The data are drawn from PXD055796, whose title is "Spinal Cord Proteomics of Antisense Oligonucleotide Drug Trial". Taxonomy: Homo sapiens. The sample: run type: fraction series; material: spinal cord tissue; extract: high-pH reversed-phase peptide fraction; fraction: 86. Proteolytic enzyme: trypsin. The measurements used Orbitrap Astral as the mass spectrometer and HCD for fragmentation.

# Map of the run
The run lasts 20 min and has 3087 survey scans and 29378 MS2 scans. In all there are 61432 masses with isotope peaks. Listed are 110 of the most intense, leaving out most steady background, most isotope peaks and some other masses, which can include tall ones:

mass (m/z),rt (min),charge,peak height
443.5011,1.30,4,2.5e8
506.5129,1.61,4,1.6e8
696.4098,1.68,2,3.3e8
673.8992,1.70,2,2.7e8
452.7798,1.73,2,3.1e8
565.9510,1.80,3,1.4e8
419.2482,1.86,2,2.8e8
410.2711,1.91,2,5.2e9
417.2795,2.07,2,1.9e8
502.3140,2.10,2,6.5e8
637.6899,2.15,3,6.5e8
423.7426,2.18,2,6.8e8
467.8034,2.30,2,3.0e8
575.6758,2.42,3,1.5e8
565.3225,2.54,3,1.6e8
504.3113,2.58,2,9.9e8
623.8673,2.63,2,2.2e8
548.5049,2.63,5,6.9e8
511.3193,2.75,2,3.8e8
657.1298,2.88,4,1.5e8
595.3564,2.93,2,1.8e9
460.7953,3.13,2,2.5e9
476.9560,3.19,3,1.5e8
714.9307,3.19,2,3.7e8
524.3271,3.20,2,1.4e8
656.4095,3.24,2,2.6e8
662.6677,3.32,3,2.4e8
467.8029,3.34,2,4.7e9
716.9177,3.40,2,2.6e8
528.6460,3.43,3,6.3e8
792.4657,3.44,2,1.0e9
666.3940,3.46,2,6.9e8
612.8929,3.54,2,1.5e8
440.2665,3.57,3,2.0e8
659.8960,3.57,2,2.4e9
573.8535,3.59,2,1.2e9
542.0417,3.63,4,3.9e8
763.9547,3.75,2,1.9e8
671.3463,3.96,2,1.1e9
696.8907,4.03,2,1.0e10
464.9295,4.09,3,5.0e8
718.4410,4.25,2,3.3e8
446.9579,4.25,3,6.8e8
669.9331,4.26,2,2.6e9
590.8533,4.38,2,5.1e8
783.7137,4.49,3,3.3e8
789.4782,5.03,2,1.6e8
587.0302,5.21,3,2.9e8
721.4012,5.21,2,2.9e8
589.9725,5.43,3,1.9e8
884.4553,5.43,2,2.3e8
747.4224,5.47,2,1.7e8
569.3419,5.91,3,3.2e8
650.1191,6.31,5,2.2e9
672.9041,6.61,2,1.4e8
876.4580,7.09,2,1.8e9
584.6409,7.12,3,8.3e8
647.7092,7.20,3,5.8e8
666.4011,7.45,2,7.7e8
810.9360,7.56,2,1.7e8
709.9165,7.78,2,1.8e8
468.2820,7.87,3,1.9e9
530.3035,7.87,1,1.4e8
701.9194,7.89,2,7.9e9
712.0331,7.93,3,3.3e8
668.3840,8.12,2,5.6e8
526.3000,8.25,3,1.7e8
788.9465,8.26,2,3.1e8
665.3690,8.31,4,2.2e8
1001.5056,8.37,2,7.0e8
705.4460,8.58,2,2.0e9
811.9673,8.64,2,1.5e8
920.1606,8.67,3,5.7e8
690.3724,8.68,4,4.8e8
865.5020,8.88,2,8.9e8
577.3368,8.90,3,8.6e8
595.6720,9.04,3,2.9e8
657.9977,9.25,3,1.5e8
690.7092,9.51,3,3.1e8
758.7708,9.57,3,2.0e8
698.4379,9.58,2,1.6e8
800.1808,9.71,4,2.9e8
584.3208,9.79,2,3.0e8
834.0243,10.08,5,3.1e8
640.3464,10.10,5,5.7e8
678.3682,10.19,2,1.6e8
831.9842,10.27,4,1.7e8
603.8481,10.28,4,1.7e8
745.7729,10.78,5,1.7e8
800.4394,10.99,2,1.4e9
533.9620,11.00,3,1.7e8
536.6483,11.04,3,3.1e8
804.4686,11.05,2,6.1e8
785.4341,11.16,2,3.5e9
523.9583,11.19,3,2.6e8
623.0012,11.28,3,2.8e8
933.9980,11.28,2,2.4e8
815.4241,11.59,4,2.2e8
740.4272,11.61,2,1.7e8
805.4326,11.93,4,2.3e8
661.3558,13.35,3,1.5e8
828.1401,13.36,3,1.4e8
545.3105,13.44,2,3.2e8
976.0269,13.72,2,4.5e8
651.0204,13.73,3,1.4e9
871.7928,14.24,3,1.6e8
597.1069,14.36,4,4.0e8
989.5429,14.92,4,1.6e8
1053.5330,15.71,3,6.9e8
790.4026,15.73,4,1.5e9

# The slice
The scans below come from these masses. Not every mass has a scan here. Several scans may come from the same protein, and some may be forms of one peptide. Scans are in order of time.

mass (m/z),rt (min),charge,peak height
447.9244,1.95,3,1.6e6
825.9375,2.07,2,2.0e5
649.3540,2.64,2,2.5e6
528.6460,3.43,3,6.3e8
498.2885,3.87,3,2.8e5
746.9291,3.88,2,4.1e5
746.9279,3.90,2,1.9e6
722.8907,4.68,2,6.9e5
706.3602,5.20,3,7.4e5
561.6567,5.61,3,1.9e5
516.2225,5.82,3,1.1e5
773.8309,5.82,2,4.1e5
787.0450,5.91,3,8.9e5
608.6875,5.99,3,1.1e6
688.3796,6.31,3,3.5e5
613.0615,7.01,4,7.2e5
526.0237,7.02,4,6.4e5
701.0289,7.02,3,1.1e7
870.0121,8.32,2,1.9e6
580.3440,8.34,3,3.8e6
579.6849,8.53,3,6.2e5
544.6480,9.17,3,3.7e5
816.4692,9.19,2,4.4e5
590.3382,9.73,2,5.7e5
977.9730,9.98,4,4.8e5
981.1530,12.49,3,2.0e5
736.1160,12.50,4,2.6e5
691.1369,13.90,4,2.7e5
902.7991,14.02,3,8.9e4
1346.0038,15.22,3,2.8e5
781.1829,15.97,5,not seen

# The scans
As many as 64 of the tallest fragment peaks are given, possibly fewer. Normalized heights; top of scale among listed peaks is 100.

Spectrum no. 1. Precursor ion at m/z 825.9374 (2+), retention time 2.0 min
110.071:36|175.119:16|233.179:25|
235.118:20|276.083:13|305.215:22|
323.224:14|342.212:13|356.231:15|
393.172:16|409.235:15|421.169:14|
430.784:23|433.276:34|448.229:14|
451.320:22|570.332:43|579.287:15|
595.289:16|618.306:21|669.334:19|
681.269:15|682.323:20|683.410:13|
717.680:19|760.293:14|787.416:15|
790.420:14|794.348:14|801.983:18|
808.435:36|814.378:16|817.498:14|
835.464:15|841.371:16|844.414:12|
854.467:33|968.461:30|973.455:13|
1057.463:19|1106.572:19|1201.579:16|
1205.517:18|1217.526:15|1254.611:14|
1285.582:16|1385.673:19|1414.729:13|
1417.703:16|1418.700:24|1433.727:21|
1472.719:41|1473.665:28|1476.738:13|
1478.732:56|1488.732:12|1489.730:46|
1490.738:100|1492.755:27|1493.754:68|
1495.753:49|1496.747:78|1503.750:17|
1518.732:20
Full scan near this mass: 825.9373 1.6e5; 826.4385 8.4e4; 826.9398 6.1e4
Peptide call: [+304.2071]-QHLC[+57.0215]QYTQLR
Est. probability: 99%
Identified fragments:
- imm(H), 110.07
- y1, 175.12
- intact tag, 305.22
- b1, 433.28
- b2, 570.33
- b7^2+, 618.31
- b3, 683.41
- y6-H2O, 790.42
- y6, 808.44
- y7, 968.46
- y9-NH3, 1201.58
- b9, 1476.74

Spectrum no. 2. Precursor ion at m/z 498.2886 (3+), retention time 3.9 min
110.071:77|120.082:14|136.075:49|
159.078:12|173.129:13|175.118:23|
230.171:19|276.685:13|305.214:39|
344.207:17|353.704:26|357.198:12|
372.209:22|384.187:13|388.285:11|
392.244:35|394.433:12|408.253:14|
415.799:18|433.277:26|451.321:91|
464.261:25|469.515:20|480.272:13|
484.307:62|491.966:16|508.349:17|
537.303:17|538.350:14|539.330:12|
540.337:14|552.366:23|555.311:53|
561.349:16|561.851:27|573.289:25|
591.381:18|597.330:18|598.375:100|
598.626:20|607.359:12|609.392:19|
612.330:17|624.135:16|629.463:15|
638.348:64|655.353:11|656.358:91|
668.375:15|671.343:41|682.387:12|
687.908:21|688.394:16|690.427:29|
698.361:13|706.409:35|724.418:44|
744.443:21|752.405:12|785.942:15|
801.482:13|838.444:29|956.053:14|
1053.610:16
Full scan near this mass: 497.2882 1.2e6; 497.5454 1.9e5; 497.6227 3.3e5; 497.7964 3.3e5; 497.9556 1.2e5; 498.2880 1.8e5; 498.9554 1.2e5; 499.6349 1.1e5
Peptide call: [+304.2071]-SYTLN[+0.9840]GTK[+304.2071]
Est. probability: 90%
Identified fragments:
- imm(Y), 136.08
- y2^2+, 276.69
- intact tag, 305.21
- y4-H2O^2+, 353.70
- b1, 392.24
- y1, 451.32
- b2-H2O, 537.30
- y2, 552.37
- b2, 555.31
- y3-H2O, 591.38
- y3, 609.39
- b3-H2O, 638.35
- b3, 656.36
- y4-H2O, 706.41
- y4, 724.42

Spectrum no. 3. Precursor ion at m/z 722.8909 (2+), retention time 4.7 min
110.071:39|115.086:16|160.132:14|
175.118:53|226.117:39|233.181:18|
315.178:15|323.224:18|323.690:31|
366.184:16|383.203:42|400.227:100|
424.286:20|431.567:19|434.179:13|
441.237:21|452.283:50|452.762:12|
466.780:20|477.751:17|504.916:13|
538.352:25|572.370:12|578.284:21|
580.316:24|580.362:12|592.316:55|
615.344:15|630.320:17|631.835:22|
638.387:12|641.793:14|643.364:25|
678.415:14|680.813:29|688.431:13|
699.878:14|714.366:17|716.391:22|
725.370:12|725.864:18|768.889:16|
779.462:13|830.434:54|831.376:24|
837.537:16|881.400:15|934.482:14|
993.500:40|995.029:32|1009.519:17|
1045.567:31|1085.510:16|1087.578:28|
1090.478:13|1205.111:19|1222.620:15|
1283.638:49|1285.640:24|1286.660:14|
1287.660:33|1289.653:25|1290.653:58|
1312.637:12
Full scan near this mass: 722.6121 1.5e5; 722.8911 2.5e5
Peptide call: [+304.2071]-FYTVTEPQR
Est. probability: 99%
Identified fragments:
- y1, 175.12
- y3-NH3, 383.20
- y3, 400.23
- a1, 424.29
- b1, 452.28
- b2, 615.34
- y5, 630.32
- parent-NH3^2+, 714.37
- b3, 716.39
- y7, 830.43
- y8, 993.50
- b6, 1045.57

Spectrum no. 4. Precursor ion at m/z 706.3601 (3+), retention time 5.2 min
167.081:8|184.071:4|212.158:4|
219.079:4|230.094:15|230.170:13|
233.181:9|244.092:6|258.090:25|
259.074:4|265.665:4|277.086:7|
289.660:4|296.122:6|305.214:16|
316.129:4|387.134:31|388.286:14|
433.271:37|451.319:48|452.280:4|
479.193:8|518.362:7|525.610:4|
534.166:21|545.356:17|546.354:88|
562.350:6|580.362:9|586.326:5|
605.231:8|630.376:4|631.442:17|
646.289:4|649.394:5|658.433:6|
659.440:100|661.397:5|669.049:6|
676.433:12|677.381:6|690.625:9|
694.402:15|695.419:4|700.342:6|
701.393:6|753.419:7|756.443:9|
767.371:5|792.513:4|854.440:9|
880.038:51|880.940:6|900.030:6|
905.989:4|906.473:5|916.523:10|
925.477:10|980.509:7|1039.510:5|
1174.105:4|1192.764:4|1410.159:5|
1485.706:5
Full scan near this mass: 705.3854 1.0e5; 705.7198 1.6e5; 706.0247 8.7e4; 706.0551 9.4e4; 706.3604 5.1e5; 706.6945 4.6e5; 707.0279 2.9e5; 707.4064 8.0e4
Peptide call: [+304.2071]-QLLPC[+57.0215]EM[+15.9949]AC[+57.0215]NEK[+304.2071]
Est. probability: 99%
Identified fragments:
- internal-M[+15.9949]A, 219.08
- internal-PC[+57.0215]-CO, 230.09
- internal-NE, 244.09
- internal-PC[+57.0215], 258.09
- internal-EM[+15.9949]-H2O, 259.07
- internal-EM[+15.9949], 277.09
- intact tag, 305.21
- internal-PC[+57.0215]E, 387.13
- b1, 433.27
- y1, 451.32
- a2, 518.36
- internal-PC[+57.0215]EM[+15.9949], 534.17
- b2, 546.35
- y2-H2O, 562.35
- y2, 580.36
- a3, 631.44
- b3, 659.44
- y3-NH3, 677.38
- y3, 694.40
- y4, 854.44
- b5, 916.52
- y5, 925.48

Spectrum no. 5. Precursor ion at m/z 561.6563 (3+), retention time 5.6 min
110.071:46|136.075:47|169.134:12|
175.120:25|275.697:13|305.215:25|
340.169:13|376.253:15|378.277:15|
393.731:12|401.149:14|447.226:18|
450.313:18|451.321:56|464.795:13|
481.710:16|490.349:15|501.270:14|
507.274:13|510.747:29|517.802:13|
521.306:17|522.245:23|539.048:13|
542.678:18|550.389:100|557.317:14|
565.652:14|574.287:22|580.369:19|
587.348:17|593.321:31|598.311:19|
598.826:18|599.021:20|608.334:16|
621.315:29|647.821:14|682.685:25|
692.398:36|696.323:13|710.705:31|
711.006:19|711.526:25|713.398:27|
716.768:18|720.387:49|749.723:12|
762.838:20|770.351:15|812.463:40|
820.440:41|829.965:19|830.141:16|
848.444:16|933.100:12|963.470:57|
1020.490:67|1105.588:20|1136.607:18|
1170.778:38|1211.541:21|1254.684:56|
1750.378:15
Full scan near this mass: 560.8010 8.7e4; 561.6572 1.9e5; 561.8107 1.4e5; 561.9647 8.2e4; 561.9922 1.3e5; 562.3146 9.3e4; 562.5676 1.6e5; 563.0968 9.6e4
Peptide call: RFSMVVQDGIVK[+304.2071]
Est. probability: 99%
Identified fragments:
- y2^2+, 275.70
- intact tag, 305.22
- y1, 451.32
- b9^2+, 510.75
- b4, 522.25
- y2, 550.39
- a5, 593.32
- b5, 621.32
- b6, 720.39
- b7, 848.44
- b8, 963.47
- b9, 1020.49

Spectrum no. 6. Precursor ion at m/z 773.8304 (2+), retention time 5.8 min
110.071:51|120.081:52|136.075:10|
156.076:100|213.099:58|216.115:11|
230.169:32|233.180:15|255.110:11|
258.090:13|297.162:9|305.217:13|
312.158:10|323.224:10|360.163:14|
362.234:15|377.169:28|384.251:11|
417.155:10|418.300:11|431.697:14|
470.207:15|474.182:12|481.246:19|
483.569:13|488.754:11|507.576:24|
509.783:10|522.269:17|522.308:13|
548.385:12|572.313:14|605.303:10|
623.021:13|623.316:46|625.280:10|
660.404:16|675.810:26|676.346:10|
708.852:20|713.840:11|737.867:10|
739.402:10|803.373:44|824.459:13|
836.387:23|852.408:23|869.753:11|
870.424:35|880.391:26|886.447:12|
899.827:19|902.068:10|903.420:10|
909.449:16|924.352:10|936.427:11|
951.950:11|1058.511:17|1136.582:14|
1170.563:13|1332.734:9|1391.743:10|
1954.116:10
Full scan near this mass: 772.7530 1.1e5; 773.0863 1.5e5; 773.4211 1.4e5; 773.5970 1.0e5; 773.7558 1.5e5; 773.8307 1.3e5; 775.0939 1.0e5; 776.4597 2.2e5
Peptide call: [+304.2071]-GC[+57.0215]TPC[+57.0215]FC[+57.0215]FGH
Est. probability: 99%
Identified fragments:
- imm(H), 110.07
- imm(F), 120.08
- y1, 156.08
- y2, 213.10
- intact tag, 305.22
- y3, 360.16
- b1, 362.23
- b2, 522.27
- b3-H2O, 605.30
- b3, 623.32
- a5, 852.41
- b5, 880.39
- y7, 924.35

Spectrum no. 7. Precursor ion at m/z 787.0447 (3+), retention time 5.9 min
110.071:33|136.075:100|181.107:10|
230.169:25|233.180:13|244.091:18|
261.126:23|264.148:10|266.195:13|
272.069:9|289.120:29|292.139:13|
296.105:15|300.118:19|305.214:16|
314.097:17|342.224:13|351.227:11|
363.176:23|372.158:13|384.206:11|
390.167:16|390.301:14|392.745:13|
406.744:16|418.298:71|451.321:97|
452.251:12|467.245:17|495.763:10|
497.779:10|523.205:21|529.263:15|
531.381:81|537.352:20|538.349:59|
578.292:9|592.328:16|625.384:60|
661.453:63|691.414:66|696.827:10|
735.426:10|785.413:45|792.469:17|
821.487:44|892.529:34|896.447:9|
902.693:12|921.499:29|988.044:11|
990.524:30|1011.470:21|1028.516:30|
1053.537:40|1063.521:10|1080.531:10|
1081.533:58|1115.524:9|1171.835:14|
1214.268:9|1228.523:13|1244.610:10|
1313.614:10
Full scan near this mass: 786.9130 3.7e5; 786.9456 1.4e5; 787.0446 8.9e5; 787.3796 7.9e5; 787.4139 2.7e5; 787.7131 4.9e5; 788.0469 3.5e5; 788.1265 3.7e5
Peptide call: [+304.2071]-LLC[+57.0215]TEC[+57.0215]YSNEC[+57.0215]SSK[+304.2071]
Est. probability: 99%
Identified fragments:
- imm(Y), 136.08
- internal-NE, 244.09
- intact tag, 305.21
- y4-H2O^2+, 384.21
- a1, 390.30
- b1, 418.30
- y1, 451.32
- b2, 531.38
- y2, 538.35
- y3, 625.38
- b3, 691.41
- y4, 785.41
- b4, 792.47
- y5-H2O, 896.45
- b5, 921.50
- y6-NH3, 1011.47
- y6, 1028.52
- a6, 1053.54
- b6-H2O, 1063.52
- b6, 1081.53
- y7, 1115.52
- b7, 1244.61
- b8-H2O, 1313.61

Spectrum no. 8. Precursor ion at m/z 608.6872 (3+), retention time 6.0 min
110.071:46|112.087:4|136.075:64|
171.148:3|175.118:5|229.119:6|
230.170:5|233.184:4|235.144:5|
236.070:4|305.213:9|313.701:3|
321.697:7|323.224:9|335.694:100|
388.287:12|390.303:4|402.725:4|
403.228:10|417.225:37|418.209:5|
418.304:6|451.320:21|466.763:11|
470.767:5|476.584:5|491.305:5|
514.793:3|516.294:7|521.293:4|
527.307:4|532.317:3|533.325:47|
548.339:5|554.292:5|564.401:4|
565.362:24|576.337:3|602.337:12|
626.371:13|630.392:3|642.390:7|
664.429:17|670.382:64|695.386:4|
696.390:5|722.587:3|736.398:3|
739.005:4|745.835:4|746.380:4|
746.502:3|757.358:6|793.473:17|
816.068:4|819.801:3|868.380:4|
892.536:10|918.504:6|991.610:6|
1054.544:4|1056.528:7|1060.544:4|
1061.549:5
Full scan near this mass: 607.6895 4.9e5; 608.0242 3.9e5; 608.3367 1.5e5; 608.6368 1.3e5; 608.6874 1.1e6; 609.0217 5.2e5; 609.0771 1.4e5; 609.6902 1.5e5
Peptide call: [+304.2071]-IDHYVVEVNK[+304.2071]
Est. probability: 99%
Identified fragments:
- imm(H), 110.07
- imm(Y), 136.08
- internal-VE, 229.12
- intact tag, 305.21
- b3^2+, 335.69
- a1, 390.30
- b4^2+, 417.23
- b1, 418.30
- y1, 451.32
- b5^2+, 466.76
- b6^2+, 516.29
- b2, 533.33
- y2-NH3, 548.34
- y2, 565.36
- a3, 642.39
- y3, 664.43
- b3, 670.38
- y4, 793.47
- y5, 892.54
- y6, 991.61

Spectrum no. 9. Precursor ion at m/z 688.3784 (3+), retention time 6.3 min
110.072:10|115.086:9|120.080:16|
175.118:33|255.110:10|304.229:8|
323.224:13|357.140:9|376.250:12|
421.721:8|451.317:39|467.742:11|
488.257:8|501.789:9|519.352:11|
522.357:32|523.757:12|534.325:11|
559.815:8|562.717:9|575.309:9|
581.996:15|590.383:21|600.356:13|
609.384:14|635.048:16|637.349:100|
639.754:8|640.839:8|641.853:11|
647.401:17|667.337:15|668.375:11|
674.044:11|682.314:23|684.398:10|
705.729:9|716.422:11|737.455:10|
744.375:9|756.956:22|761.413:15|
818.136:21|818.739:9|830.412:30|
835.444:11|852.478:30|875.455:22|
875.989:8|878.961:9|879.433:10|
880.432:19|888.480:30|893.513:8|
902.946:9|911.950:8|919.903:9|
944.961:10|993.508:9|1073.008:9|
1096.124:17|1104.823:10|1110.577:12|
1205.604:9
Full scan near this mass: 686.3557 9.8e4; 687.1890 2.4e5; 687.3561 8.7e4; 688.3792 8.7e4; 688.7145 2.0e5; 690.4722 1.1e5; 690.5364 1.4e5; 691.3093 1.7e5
Peptide call: [+304.2071]-LTAFDRTN[+0.9840]TESAK[+304.2071]
Est. probability: 90%
Identified fragments:
- imm(F), 120.08
- y1, 451.32
- b2, 519.35
- y2, 522.36
- b3, 590.38
- y3, 609.38
- b4, 737.46
- b5, 852.48

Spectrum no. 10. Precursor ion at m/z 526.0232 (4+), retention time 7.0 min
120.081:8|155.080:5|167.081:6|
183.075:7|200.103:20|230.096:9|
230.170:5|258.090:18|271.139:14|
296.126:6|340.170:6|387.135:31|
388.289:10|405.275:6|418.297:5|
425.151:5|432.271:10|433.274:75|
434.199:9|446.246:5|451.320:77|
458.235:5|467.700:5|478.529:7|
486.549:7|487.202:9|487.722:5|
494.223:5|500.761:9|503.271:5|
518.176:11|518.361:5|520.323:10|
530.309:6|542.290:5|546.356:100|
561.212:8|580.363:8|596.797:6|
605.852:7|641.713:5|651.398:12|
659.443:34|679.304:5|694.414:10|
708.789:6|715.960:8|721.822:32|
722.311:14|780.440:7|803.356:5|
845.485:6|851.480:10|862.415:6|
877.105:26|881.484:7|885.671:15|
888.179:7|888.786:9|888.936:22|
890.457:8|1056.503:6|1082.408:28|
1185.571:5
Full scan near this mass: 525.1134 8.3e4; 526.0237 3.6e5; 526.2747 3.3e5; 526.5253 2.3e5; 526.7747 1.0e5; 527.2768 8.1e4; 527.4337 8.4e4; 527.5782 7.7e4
Relative to scan 4, this peptide measures about 15.99 Da lighter. Recurring here: that scan's b1, b2, b3, y1, y2 and y3.
Peptide call: [+304.2071]-QLLPC[+57.0215]EMAC[+57.0215]NEK[+304.2071]
Est. probability: 99%
Identified fragments:
- internal-PC[+57.0215]-CO, 230.10
- internal-PC[+57.0215], 258.09
- internal-PC[+57.0215]E, 387.14
- a1, 405.28
- b1, 433.27
- y1, 451.32
- internal-PC[+57.0215]EM, 518.18
- a2, 518.36
- b2, 546.36
- y2, 580.36
- b3, 659.44
- y3, 694.41
- y9^2+, 721.82
- y6, 1056.50
- y7, 1185.57

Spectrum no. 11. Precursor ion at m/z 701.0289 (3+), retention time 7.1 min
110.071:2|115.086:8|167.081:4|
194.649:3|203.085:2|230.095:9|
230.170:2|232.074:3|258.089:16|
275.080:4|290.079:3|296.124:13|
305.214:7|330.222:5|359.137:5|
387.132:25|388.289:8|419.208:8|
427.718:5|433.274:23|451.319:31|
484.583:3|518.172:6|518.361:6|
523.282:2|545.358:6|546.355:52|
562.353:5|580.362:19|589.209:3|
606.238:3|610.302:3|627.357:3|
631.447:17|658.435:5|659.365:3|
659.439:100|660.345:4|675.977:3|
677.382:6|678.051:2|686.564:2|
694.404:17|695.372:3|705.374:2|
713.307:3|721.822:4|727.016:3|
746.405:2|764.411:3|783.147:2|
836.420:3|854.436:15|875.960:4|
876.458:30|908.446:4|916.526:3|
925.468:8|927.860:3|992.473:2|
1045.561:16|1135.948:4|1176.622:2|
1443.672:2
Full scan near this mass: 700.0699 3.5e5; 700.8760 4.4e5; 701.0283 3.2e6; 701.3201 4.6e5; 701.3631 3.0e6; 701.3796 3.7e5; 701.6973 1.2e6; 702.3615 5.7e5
The same neutral mass as scan 10, at another charge and at about the same time. The peaks in common include that scan's b1, b2, b3, y1, y2, y3 and y9^2+.
Peptide call: [+304.2071]-QLLPC[+57.0215]EMAC[+57.0215]NEK[+304.2071]
Est. probability: 99%
Identified fragments:
- internal-MA, 203.09
- internal-PC[+57.0215]-CO, 230.10
- internal-AC[+57.0215], 232.07
- internal-PC[+57.0215], 258.09
- internal-C[+57.0215]N, 275.08
- internal-C[+57.0215]E, 290.08
- intact tag, 305.21
- internal-PC[+57.0215]E, 387.13
- y4-NH3^2+, 419.21
- y4^2+, 427.72
- b1, 433.27
- y1, 451.32
- internal-PC[+57.0215]EM, 518.17
- a2, 518.36
- b2, 546.36
- y2-H2O, 562.35
- y2, 580.36
- internal-PC[+57.0215]EMA, 589.21
- a3, 631.45
- b3, 659.44
- y3-NH3, 677.38
- y3, 694.40
- y9-NH3^2+, 713.31
- y9^2+, 721.82
- y4-H2O, 836.42
- y4, 854.44
- y5-NH3, 908.45
- b5, 916.53
- y5, 925.47
- b6, 1045.56

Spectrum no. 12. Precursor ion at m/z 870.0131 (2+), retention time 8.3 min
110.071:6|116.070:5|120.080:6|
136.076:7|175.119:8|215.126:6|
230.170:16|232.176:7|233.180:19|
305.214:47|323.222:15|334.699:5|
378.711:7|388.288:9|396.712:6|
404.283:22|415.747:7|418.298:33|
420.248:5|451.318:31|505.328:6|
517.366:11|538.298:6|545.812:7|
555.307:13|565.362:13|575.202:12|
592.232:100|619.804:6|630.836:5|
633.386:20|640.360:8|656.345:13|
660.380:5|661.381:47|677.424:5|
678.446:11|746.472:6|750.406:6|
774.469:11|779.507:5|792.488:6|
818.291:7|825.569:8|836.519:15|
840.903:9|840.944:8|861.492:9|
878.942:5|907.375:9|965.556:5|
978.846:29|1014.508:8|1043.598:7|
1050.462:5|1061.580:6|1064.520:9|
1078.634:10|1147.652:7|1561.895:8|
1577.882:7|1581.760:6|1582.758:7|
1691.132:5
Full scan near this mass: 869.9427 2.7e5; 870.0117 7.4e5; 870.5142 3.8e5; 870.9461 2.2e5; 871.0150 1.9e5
Peptide call: [+304.2071]-LNEIEGTLNK[+304.2071]
Est. probability: 99%
Identified fragments:
- intact tag, 305.21
- b1, 418.30
- y1, 451.32
- y2, 565.36
- a3, 633.39
- b3, 661.38
- y3, 678.45
- a4, 746.47
- b4, 774.47
- y4, 779.51
- y5, 836.52
- parent-NH3^2+, 861.49
- y6, 965.56
- b7, 1061.58
- y7, 1078.63

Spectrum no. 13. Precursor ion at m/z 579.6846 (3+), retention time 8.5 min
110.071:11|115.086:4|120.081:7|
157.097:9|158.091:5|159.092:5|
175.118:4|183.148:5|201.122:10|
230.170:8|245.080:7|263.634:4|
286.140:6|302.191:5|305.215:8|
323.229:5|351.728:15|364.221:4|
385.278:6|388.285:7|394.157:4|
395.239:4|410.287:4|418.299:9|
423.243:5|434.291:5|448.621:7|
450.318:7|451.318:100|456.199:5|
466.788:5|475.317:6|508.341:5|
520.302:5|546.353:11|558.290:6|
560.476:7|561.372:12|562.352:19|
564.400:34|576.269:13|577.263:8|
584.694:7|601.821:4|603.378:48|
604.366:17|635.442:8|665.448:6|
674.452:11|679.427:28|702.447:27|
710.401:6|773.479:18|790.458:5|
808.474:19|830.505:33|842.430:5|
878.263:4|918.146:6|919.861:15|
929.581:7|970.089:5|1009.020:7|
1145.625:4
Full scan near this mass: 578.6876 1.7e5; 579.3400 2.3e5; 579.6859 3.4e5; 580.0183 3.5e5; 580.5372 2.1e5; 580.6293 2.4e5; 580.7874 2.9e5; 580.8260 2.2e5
Peptide call: [+304.2071]-LGAGVAGVEDIK[+304.2071]
Est. probability: 99%
Identified fragments:
- internal-GV, 157.10
- internal-GVE, 286.14
- intact tag, 305.22
- b1, 418.30
- y1-NH3, 434.29
- y1, 451.32
- b2, 475.32
- b3, 546.35
- y2, 564.40
- b4, 603.38
- a5, 674.45
- y3, 679.43
- b5, 702.45
- b6, 773.48
- y4-H2O, 790.46
- y4, 808.47
- b7, 830.51
- b8, 929.58

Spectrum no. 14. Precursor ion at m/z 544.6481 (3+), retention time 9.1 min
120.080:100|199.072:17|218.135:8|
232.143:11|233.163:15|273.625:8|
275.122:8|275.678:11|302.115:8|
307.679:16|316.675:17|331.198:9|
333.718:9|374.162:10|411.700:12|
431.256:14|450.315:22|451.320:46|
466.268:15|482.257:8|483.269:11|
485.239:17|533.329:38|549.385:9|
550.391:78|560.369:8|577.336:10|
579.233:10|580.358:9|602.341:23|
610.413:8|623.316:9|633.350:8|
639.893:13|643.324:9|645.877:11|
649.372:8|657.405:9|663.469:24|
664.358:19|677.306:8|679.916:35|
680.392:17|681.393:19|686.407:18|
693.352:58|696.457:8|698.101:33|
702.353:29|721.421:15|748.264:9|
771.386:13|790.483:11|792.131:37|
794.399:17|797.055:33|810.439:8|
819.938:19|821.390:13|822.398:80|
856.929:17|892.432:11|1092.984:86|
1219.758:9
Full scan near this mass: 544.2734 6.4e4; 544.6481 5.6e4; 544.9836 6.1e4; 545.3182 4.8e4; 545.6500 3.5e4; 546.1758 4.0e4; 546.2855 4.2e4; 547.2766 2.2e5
Peptide call: [+304.2071]-EVC[+57.0215]EFLVK[+304.2071]
Est. probability: 99%
Identified fragments:
- imm(F), 120.08
- y1, 451.32
- b2, 533.33
- y2, 550.39
- y3, 663.47
- b3, 693.35
- a4, 794.40
- b4, 822.40

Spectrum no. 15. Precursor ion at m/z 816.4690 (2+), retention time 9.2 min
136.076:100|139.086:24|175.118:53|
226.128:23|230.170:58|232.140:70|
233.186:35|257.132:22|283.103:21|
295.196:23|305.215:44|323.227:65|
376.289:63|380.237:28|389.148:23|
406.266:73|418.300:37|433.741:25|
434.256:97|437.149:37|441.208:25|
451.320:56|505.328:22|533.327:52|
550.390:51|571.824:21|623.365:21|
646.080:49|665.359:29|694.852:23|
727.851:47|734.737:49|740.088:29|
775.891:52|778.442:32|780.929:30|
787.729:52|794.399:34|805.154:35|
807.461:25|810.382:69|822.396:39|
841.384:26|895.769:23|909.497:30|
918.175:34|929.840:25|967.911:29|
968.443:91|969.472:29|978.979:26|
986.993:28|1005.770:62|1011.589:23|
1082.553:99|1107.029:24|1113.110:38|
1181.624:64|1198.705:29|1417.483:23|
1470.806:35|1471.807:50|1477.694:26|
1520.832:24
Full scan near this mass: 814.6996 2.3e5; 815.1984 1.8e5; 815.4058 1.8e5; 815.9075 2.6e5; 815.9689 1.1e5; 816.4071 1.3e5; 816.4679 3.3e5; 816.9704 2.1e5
Same neutral mass as scan 14, in a different charge state and at about the same time. The peaks in common include that scan's b2, b4, y1 and y2.
Peptide call: [+304.2071]-EVC[+57.0215]EFLVK[+304.2071]
Est. probability: 99%
Identified fragments:
- intact tag, 305.22
- internal-VC[+57.0215]E, 389.15
- a1, 406.27
- b1, 434.26
- internal-C[+57.0215]EF, 437.15
- y1, 451.32
- a2, 505.33
- b2, 533.33
- y2, 550.39
- a3, 665.36
- parent-H2O^2+, 807.46
- b4, 822.40
- b5, 969.47
- b6, 1082.55
- b7, 1181.62

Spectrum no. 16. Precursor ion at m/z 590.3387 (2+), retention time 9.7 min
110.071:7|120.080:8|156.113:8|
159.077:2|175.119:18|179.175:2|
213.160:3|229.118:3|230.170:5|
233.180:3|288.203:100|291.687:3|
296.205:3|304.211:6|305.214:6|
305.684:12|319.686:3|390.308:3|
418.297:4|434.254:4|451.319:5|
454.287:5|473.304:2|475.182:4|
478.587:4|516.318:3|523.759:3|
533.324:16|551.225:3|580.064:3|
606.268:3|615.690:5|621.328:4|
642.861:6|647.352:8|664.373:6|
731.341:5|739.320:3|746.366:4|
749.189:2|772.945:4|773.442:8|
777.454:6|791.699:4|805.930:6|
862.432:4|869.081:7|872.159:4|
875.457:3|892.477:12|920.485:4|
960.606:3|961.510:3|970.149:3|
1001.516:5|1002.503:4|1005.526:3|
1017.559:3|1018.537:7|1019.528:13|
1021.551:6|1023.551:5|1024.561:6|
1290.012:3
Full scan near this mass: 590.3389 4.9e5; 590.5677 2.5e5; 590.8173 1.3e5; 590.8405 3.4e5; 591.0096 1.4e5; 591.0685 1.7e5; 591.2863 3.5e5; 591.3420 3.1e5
Peptide call: [+304.2071]-EVMDLLR
Est. probability: 30%
Alternatives: [+304.2071]-EVMLDLR (5%)
The order of two neighbouring residues is in doubt.
Identified fragments, assuming the first:
- y1, 175.12
- y2, 288.20
- intact tag, 305.21
- b1, 434.25
- y4, 516.32
- b2, 533.32
- y5, 647.35
- b3, 664.37
- b5, 892.48

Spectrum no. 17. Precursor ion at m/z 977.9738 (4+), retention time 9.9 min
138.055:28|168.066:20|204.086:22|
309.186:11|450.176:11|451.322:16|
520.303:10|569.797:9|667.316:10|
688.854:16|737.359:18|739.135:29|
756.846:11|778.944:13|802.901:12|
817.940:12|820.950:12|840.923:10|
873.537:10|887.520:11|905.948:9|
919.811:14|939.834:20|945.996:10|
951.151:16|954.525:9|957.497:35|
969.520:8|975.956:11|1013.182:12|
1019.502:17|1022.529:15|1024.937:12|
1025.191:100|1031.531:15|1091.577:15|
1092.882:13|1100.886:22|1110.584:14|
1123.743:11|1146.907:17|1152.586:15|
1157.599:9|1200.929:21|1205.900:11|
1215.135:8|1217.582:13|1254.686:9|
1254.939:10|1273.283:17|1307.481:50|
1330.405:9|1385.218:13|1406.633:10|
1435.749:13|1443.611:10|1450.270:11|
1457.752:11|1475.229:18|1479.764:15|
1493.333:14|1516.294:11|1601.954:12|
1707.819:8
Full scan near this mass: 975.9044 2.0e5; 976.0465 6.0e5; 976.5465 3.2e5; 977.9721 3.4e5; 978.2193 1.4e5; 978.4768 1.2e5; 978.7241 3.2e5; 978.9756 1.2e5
Peptide call: [+304.2071]-TNSTFVQALVEHVK[+304.2071]EEC[+57.0215]DR with an N-glycan of about 1038 Da, composition not settled
Est. probability: 90%
Identified fragments:
- ox HexNAc fragment, 138.06
- ox HexNAc-2H2O, 168.07
- ox HexNAc, 204.09
- y3, 450.18
- b2, 520.30
- y8^2+, 688.85
- y10^2+, 802.90
- b6, 954.53
- Y0^3+, 957.50
- Y1^3+, 1025.19
- Y2^3+, 1092.88
- Y3^3+, 1146.91
- Y4^3+, 1200.93
- Y5^3+, 1254.94
- Y0^2+, 1435.75

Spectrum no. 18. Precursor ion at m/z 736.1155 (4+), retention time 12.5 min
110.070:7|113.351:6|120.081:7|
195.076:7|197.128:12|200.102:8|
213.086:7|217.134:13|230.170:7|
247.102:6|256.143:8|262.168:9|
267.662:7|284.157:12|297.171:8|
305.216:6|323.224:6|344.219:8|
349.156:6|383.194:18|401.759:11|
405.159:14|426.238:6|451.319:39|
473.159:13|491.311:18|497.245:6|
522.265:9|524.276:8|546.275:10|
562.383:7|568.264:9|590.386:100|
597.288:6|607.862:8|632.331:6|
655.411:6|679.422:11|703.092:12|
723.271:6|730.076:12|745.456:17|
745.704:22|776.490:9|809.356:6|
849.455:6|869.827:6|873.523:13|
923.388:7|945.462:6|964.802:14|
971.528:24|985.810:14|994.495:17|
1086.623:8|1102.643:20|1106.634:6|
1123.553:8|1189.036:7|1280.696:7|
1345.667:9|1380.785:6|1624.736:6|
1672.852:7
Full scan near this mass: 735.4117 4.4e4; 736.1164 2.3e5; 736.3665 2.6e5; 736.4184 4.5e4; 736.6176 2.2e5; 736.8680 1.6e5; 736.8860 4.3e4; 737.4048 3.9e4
Peptide call: [+304.2071]-SVVPWVNDQDVPFC[+57.0215]PDC[+57.0215]GNK[+304.2071]
Est. probability: 90%
Identified fragments:
- imm(F), 120.08
- intact tag, 305.22
- y4-NH3^2+, 383.19
- internal-PFC[+57.0215], 405.16
- y1, 451.32
- internal-NDQD, 473.16
- b2, 491.31
- a3, 562.38
- b3, 590.39
- b5, 873.52
- y6, 994.50
- b7, 1086.62

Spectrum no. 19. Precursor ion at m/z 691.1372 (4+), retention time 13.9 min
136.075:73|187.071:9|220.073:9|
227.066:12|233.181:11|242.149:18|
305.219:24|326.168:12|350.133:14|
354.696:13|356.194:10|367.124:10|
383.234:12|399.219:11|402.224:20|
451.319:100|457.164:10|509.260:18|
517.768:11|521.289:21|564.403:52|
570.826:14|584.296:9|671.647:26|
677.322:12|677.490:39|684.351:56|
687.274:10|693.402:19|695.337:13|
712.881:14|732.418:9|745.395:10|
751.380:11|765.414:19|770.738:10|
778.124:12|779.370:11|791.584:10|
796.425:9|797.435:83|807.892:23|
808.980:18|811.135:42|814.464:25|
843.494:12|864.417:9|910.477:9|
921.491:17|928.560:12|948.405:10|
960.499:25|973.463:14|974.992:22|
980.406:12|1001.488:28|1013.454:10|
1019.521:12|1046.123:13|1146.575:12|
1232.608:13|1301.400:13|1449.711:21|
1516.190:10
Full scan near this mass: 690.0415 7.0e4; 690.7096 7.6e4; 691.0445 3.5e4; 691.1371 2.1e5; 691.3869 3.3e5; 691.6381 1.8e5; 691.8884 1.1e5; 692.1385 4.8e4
Peptide call: [+304.2071]-SEYIYGENQLQDVQILLK[+304.2071]
Est. probability: 90%
Identified fragments:
- imm(Y), 136.08
- internal-YGE, 350.13
- internal-NQL, 356.19
- y1, 451.32
- b2, 521.29
- y2, 564.40
- y3, 677.49
- b3, 684.35
- b4, 797.44
- b5, 960.50

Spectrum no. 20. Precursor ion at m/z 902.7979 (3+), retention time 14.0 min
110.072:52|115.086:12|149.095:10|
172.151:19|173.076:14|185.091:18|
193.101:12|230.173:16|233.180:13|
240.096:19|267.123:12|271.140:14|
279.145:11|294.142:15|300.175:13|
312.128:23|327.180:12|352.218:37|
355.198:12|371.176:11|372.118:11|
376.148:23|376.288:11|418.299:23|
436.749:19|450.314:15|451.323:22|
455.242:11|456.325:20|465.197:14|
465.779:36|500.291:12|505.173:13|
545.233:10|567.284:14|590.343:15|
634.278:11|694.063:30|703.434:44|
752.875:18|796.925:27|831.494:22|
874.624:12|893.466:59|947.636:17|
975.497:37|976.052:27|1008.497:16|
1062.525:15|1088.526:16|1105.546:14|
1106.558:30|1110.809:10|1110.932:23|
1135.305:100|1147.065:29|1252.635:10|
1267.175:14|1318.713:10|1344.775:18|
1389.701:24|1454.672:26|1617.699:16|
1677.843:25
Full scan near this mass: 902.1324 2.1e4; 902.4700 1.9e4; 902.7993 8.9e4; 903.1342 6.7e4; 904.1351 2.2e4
Peptide call: [+304.2071]-LDGLQVC[+57.0215]NLHFPDYVLDEVR
Est. probability: 90%
Identified fragments:
- imm(H), 110.07
- internal-PDY, 376.15
- b1, 418.30
- b3, 590.34
- b4, 703.43
- b5, 831.49
- y7, 893.47
- y8, 1008.50
- y9-NH3, 1088.53
- y9, 1105.55
- y10, 1252.64
- y11, 1389.70

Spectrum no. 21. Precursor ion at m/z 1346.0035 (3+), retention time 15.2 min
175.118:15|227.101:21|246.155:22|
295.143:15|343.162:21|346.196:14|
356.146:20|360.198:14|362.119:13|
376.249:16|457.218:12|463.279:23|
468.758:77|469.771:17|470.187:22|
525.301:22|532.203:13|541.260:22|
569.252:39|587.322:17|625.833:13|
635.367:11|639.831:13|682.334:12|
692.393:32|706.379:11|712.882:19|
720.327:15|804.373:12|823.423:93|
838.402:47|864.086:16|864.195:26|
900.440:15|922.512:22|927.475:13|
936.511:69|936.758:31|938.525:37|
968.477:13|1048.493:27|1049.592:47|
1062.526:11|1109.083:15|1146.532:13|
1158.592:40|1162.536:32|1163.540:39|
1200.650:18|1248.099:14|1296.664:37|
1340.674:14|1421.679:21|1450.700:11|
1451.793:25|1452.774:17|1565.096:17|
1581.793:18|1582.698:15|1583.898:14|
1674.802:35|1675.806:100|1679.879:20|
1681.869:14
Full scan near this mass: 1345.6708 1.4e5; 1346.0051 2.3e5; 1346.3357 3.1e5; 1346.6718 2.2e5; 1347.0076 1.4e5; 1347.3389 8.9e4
Peptide call: [+304.2071]-ASATGMIIMDGVEVPEENVLPGASSLGGPFGC[+57.0215]LNNAR via the M+1 peak
Est. probability: 90%
Identified fragments:
- y1, 175.12
- y2, 246.16
- internal-ENV, 343.16
- internal-PEE, 356.15
- y3, 360.20
- b1, 376.25
- y4-NH3, 457.22
- b2, 463.28
- internal-PEEN, 470.19
- internal-PEENV, 569.25
- y5, 587.32
- b4, 635.37
- internal-PEENVL, 682.33
- b5, 692.39
- y7, 804.37
- b6, 823.42
- b7, 936.51
- y9, 1048.49
- b8, 1049.59
- y11, 1162.54
- y11 isotope, 1163.54
- y17, 1674.80
- y17 isotope, 1675.81
- b14, 1679.88

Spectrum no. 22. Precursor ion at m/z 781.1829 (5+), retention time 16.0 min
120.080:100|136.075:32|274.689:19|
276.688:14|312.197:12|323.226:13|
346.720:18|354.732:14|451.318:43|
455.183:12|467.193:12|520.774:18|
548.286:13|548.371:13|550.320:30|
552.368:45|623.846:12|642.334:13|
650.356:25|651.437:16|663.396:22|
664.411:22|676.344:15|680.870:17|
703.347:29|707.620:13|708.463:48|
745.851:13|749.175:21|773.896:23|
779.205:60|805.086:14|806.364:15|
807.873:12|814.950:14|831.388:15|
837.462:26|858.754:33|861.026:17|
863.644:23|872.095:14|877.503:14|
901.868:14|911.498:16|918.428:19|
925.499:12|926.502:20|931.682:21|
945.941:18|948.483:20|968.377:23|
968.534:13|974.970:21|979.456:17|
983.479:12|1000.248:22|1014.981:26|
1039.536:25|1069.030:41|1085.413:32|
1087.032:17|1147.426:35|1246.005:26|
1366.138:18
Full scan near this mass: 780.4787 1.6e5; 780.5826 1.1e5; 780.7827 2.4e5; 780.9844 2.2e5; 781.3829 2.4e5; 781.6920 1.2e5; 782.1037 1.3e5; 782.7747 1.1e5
Peptide call: no peptide assigned

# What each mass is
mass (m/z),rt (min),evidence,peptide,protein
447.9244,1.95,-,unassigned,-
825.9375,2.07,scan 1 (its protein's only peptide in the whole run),[+304.2071]-QHLC[+57.0215]QYTQLR,GAS7 (rests on one peptide)
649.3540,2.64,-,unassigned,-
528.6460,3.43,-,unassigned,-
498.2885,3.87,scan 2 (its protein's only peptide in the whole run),[+304.2071]-SYTLN[+0.9840]GTK[+304.2071],GCDH (rests on one peptide)
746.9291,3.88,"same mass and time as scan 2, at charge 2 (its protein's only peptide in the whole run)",[+304.2071]-SYTLN[+0.9840]GTK[+304.2071],GCDH (rests on one peptide)
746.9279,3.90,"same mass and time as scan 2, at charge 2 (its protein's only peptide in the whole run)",[+304.2071]-SYTLN[+0.9840]GTK[+304.2071],GCDH (rests on one peptide)
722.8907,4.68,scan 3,[+304.2071]-FYTVTEPQR,RPS6KC1
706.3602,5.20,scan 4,[+304.2071]-QLLPC[+57.0215]EM[+15.9949]AC[+57.0215]NEK[+304.2071],NANS
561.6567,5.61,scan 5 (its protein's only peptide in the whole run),RFSMVVQDGIVK[+304.2071],PRDX5 (rests on one peptide)
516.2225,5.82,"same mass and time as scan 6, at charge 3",[+304.2071]-GC[+57.0215]TPC[+57.0215]FC[+57.0215]FGH,LAMC1
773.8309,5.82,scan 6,[+304.2071]-GC[+57.0215]TPC[+57.0215]FC[+57.0215]FGH,LAMC1
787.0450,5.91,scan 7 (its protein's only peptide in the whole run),[+304.2071]-LLC[+57.0215]TEC[+57.0215]YSNEC[+57.0215]SSK[+304.2071],FHL5 (rests on one peptide)
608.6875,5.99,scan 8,[+304.2071]-IDHYVVEVNK[+304.2071],RBSN
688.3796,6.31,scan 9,[+304.2071]-LTAFDRTN[+0.9840]TESAK[+304.2071],RBSN
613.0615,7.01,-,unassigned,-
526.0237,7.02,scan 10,[+304.2071]-QLLPC[+57.0215]EMAC[+57.0215]NEK[+304.2071],NANS
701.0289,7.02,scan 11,[+304.2071]-QLLPC[+57.0215]EMAC[+57.0215]NEK[+304.2071],NANS
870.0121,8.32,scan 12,[+304.2071]-LNEIEGTLNK[+304.2071],LAMC1
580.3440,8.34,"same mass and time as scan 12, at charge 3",[+304.2071]-LNEIEGTLNK[+304.2071],LAMC1
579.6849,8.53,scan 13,[+304.2071]-LGAGVAGVEDIK[+304.2071],RPS6KC1
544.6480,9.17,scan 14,[+304.2071]-EVC[+57.0215]EFLVK[+304.2071],PSAP
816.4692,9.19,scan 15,[+304.2071]-EVC[+57.0215]EFLVK[+304.2071],PSAP
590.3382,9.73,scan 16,[+304.2071]-EVMDLLR (only a guess),"LAMC1, if the peptide is right"
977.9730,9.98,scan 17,[+304.2071]-TNSTFVQALVEHVK[+304.2071]EEC[+57.0215]DR carrying about 1038 Da of N-glycan of unsettled composition,PSAP
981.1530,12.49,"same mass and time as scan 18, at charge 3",[+304.2071]-SVVPWVNDQDVPFC[+57.0215]PDC[+57.0215]GNK[+304.2071],RBSN
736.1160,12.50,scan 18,[+304.2071]-SVVPWVNDQDVPFC[+57.0215]PDC[+57.0215]GNK[+304.2071],RBSN
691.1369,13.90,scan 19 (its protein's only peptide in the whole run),[+304.2071]-SEYIYGENQLQDVQILLK[+304.2071],UBXN2B (rests on one peptide)
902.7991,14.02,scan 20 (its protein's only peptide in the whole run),[+304.2071]-LDGLQVC[+57.0215]NLHFPDYVLDEVR,KLHL15 (rests on one peptide)
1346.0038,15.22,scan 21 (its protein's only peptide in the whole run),[+304.2071]-ASATGMIIMDGVEVPEENVLPGASSLGGPFGC[+57.0215]LNNAR via the M+1 peak,GCDH (rests on one peptide)
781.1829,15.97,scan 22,unassigned,-

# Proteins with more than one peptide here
- Scans 2 and 21: 2 peptides of Glutaryl-CoA dehydrogenase, mitochondrial (GCDH, Q92947). These scans cover residues 203-210 and 258-294 of its 438 residues.
- Scans 3 and 13: 2 peptides of Ribosomal protein S6 kinase delta-1 (RPS6KC1, Q96S38). These scans cover residues 14-22 and 1040-1051 of its 1066 residues.
- Scans 6 and 12: 2 peptides of Laminin subunit gamma-1 (LAMC1, P11047). These scans cover residues 491-500 and 1535-1544 of its 1609 residues. Scan 16 may belong here too.
- Scans 8, 9 and 18: 3 peptides of Rabenosyn-5 (RBSN, Q9H1K0). These scans cover residues 114-123, 131-143 and 150-169 of its 784 residues.
- Scans 14, 15 and 17: 2 peptides of Prosaposin (PSAP, P07602). These scans cover residues 214-232 and 316-323 of its 524 residues.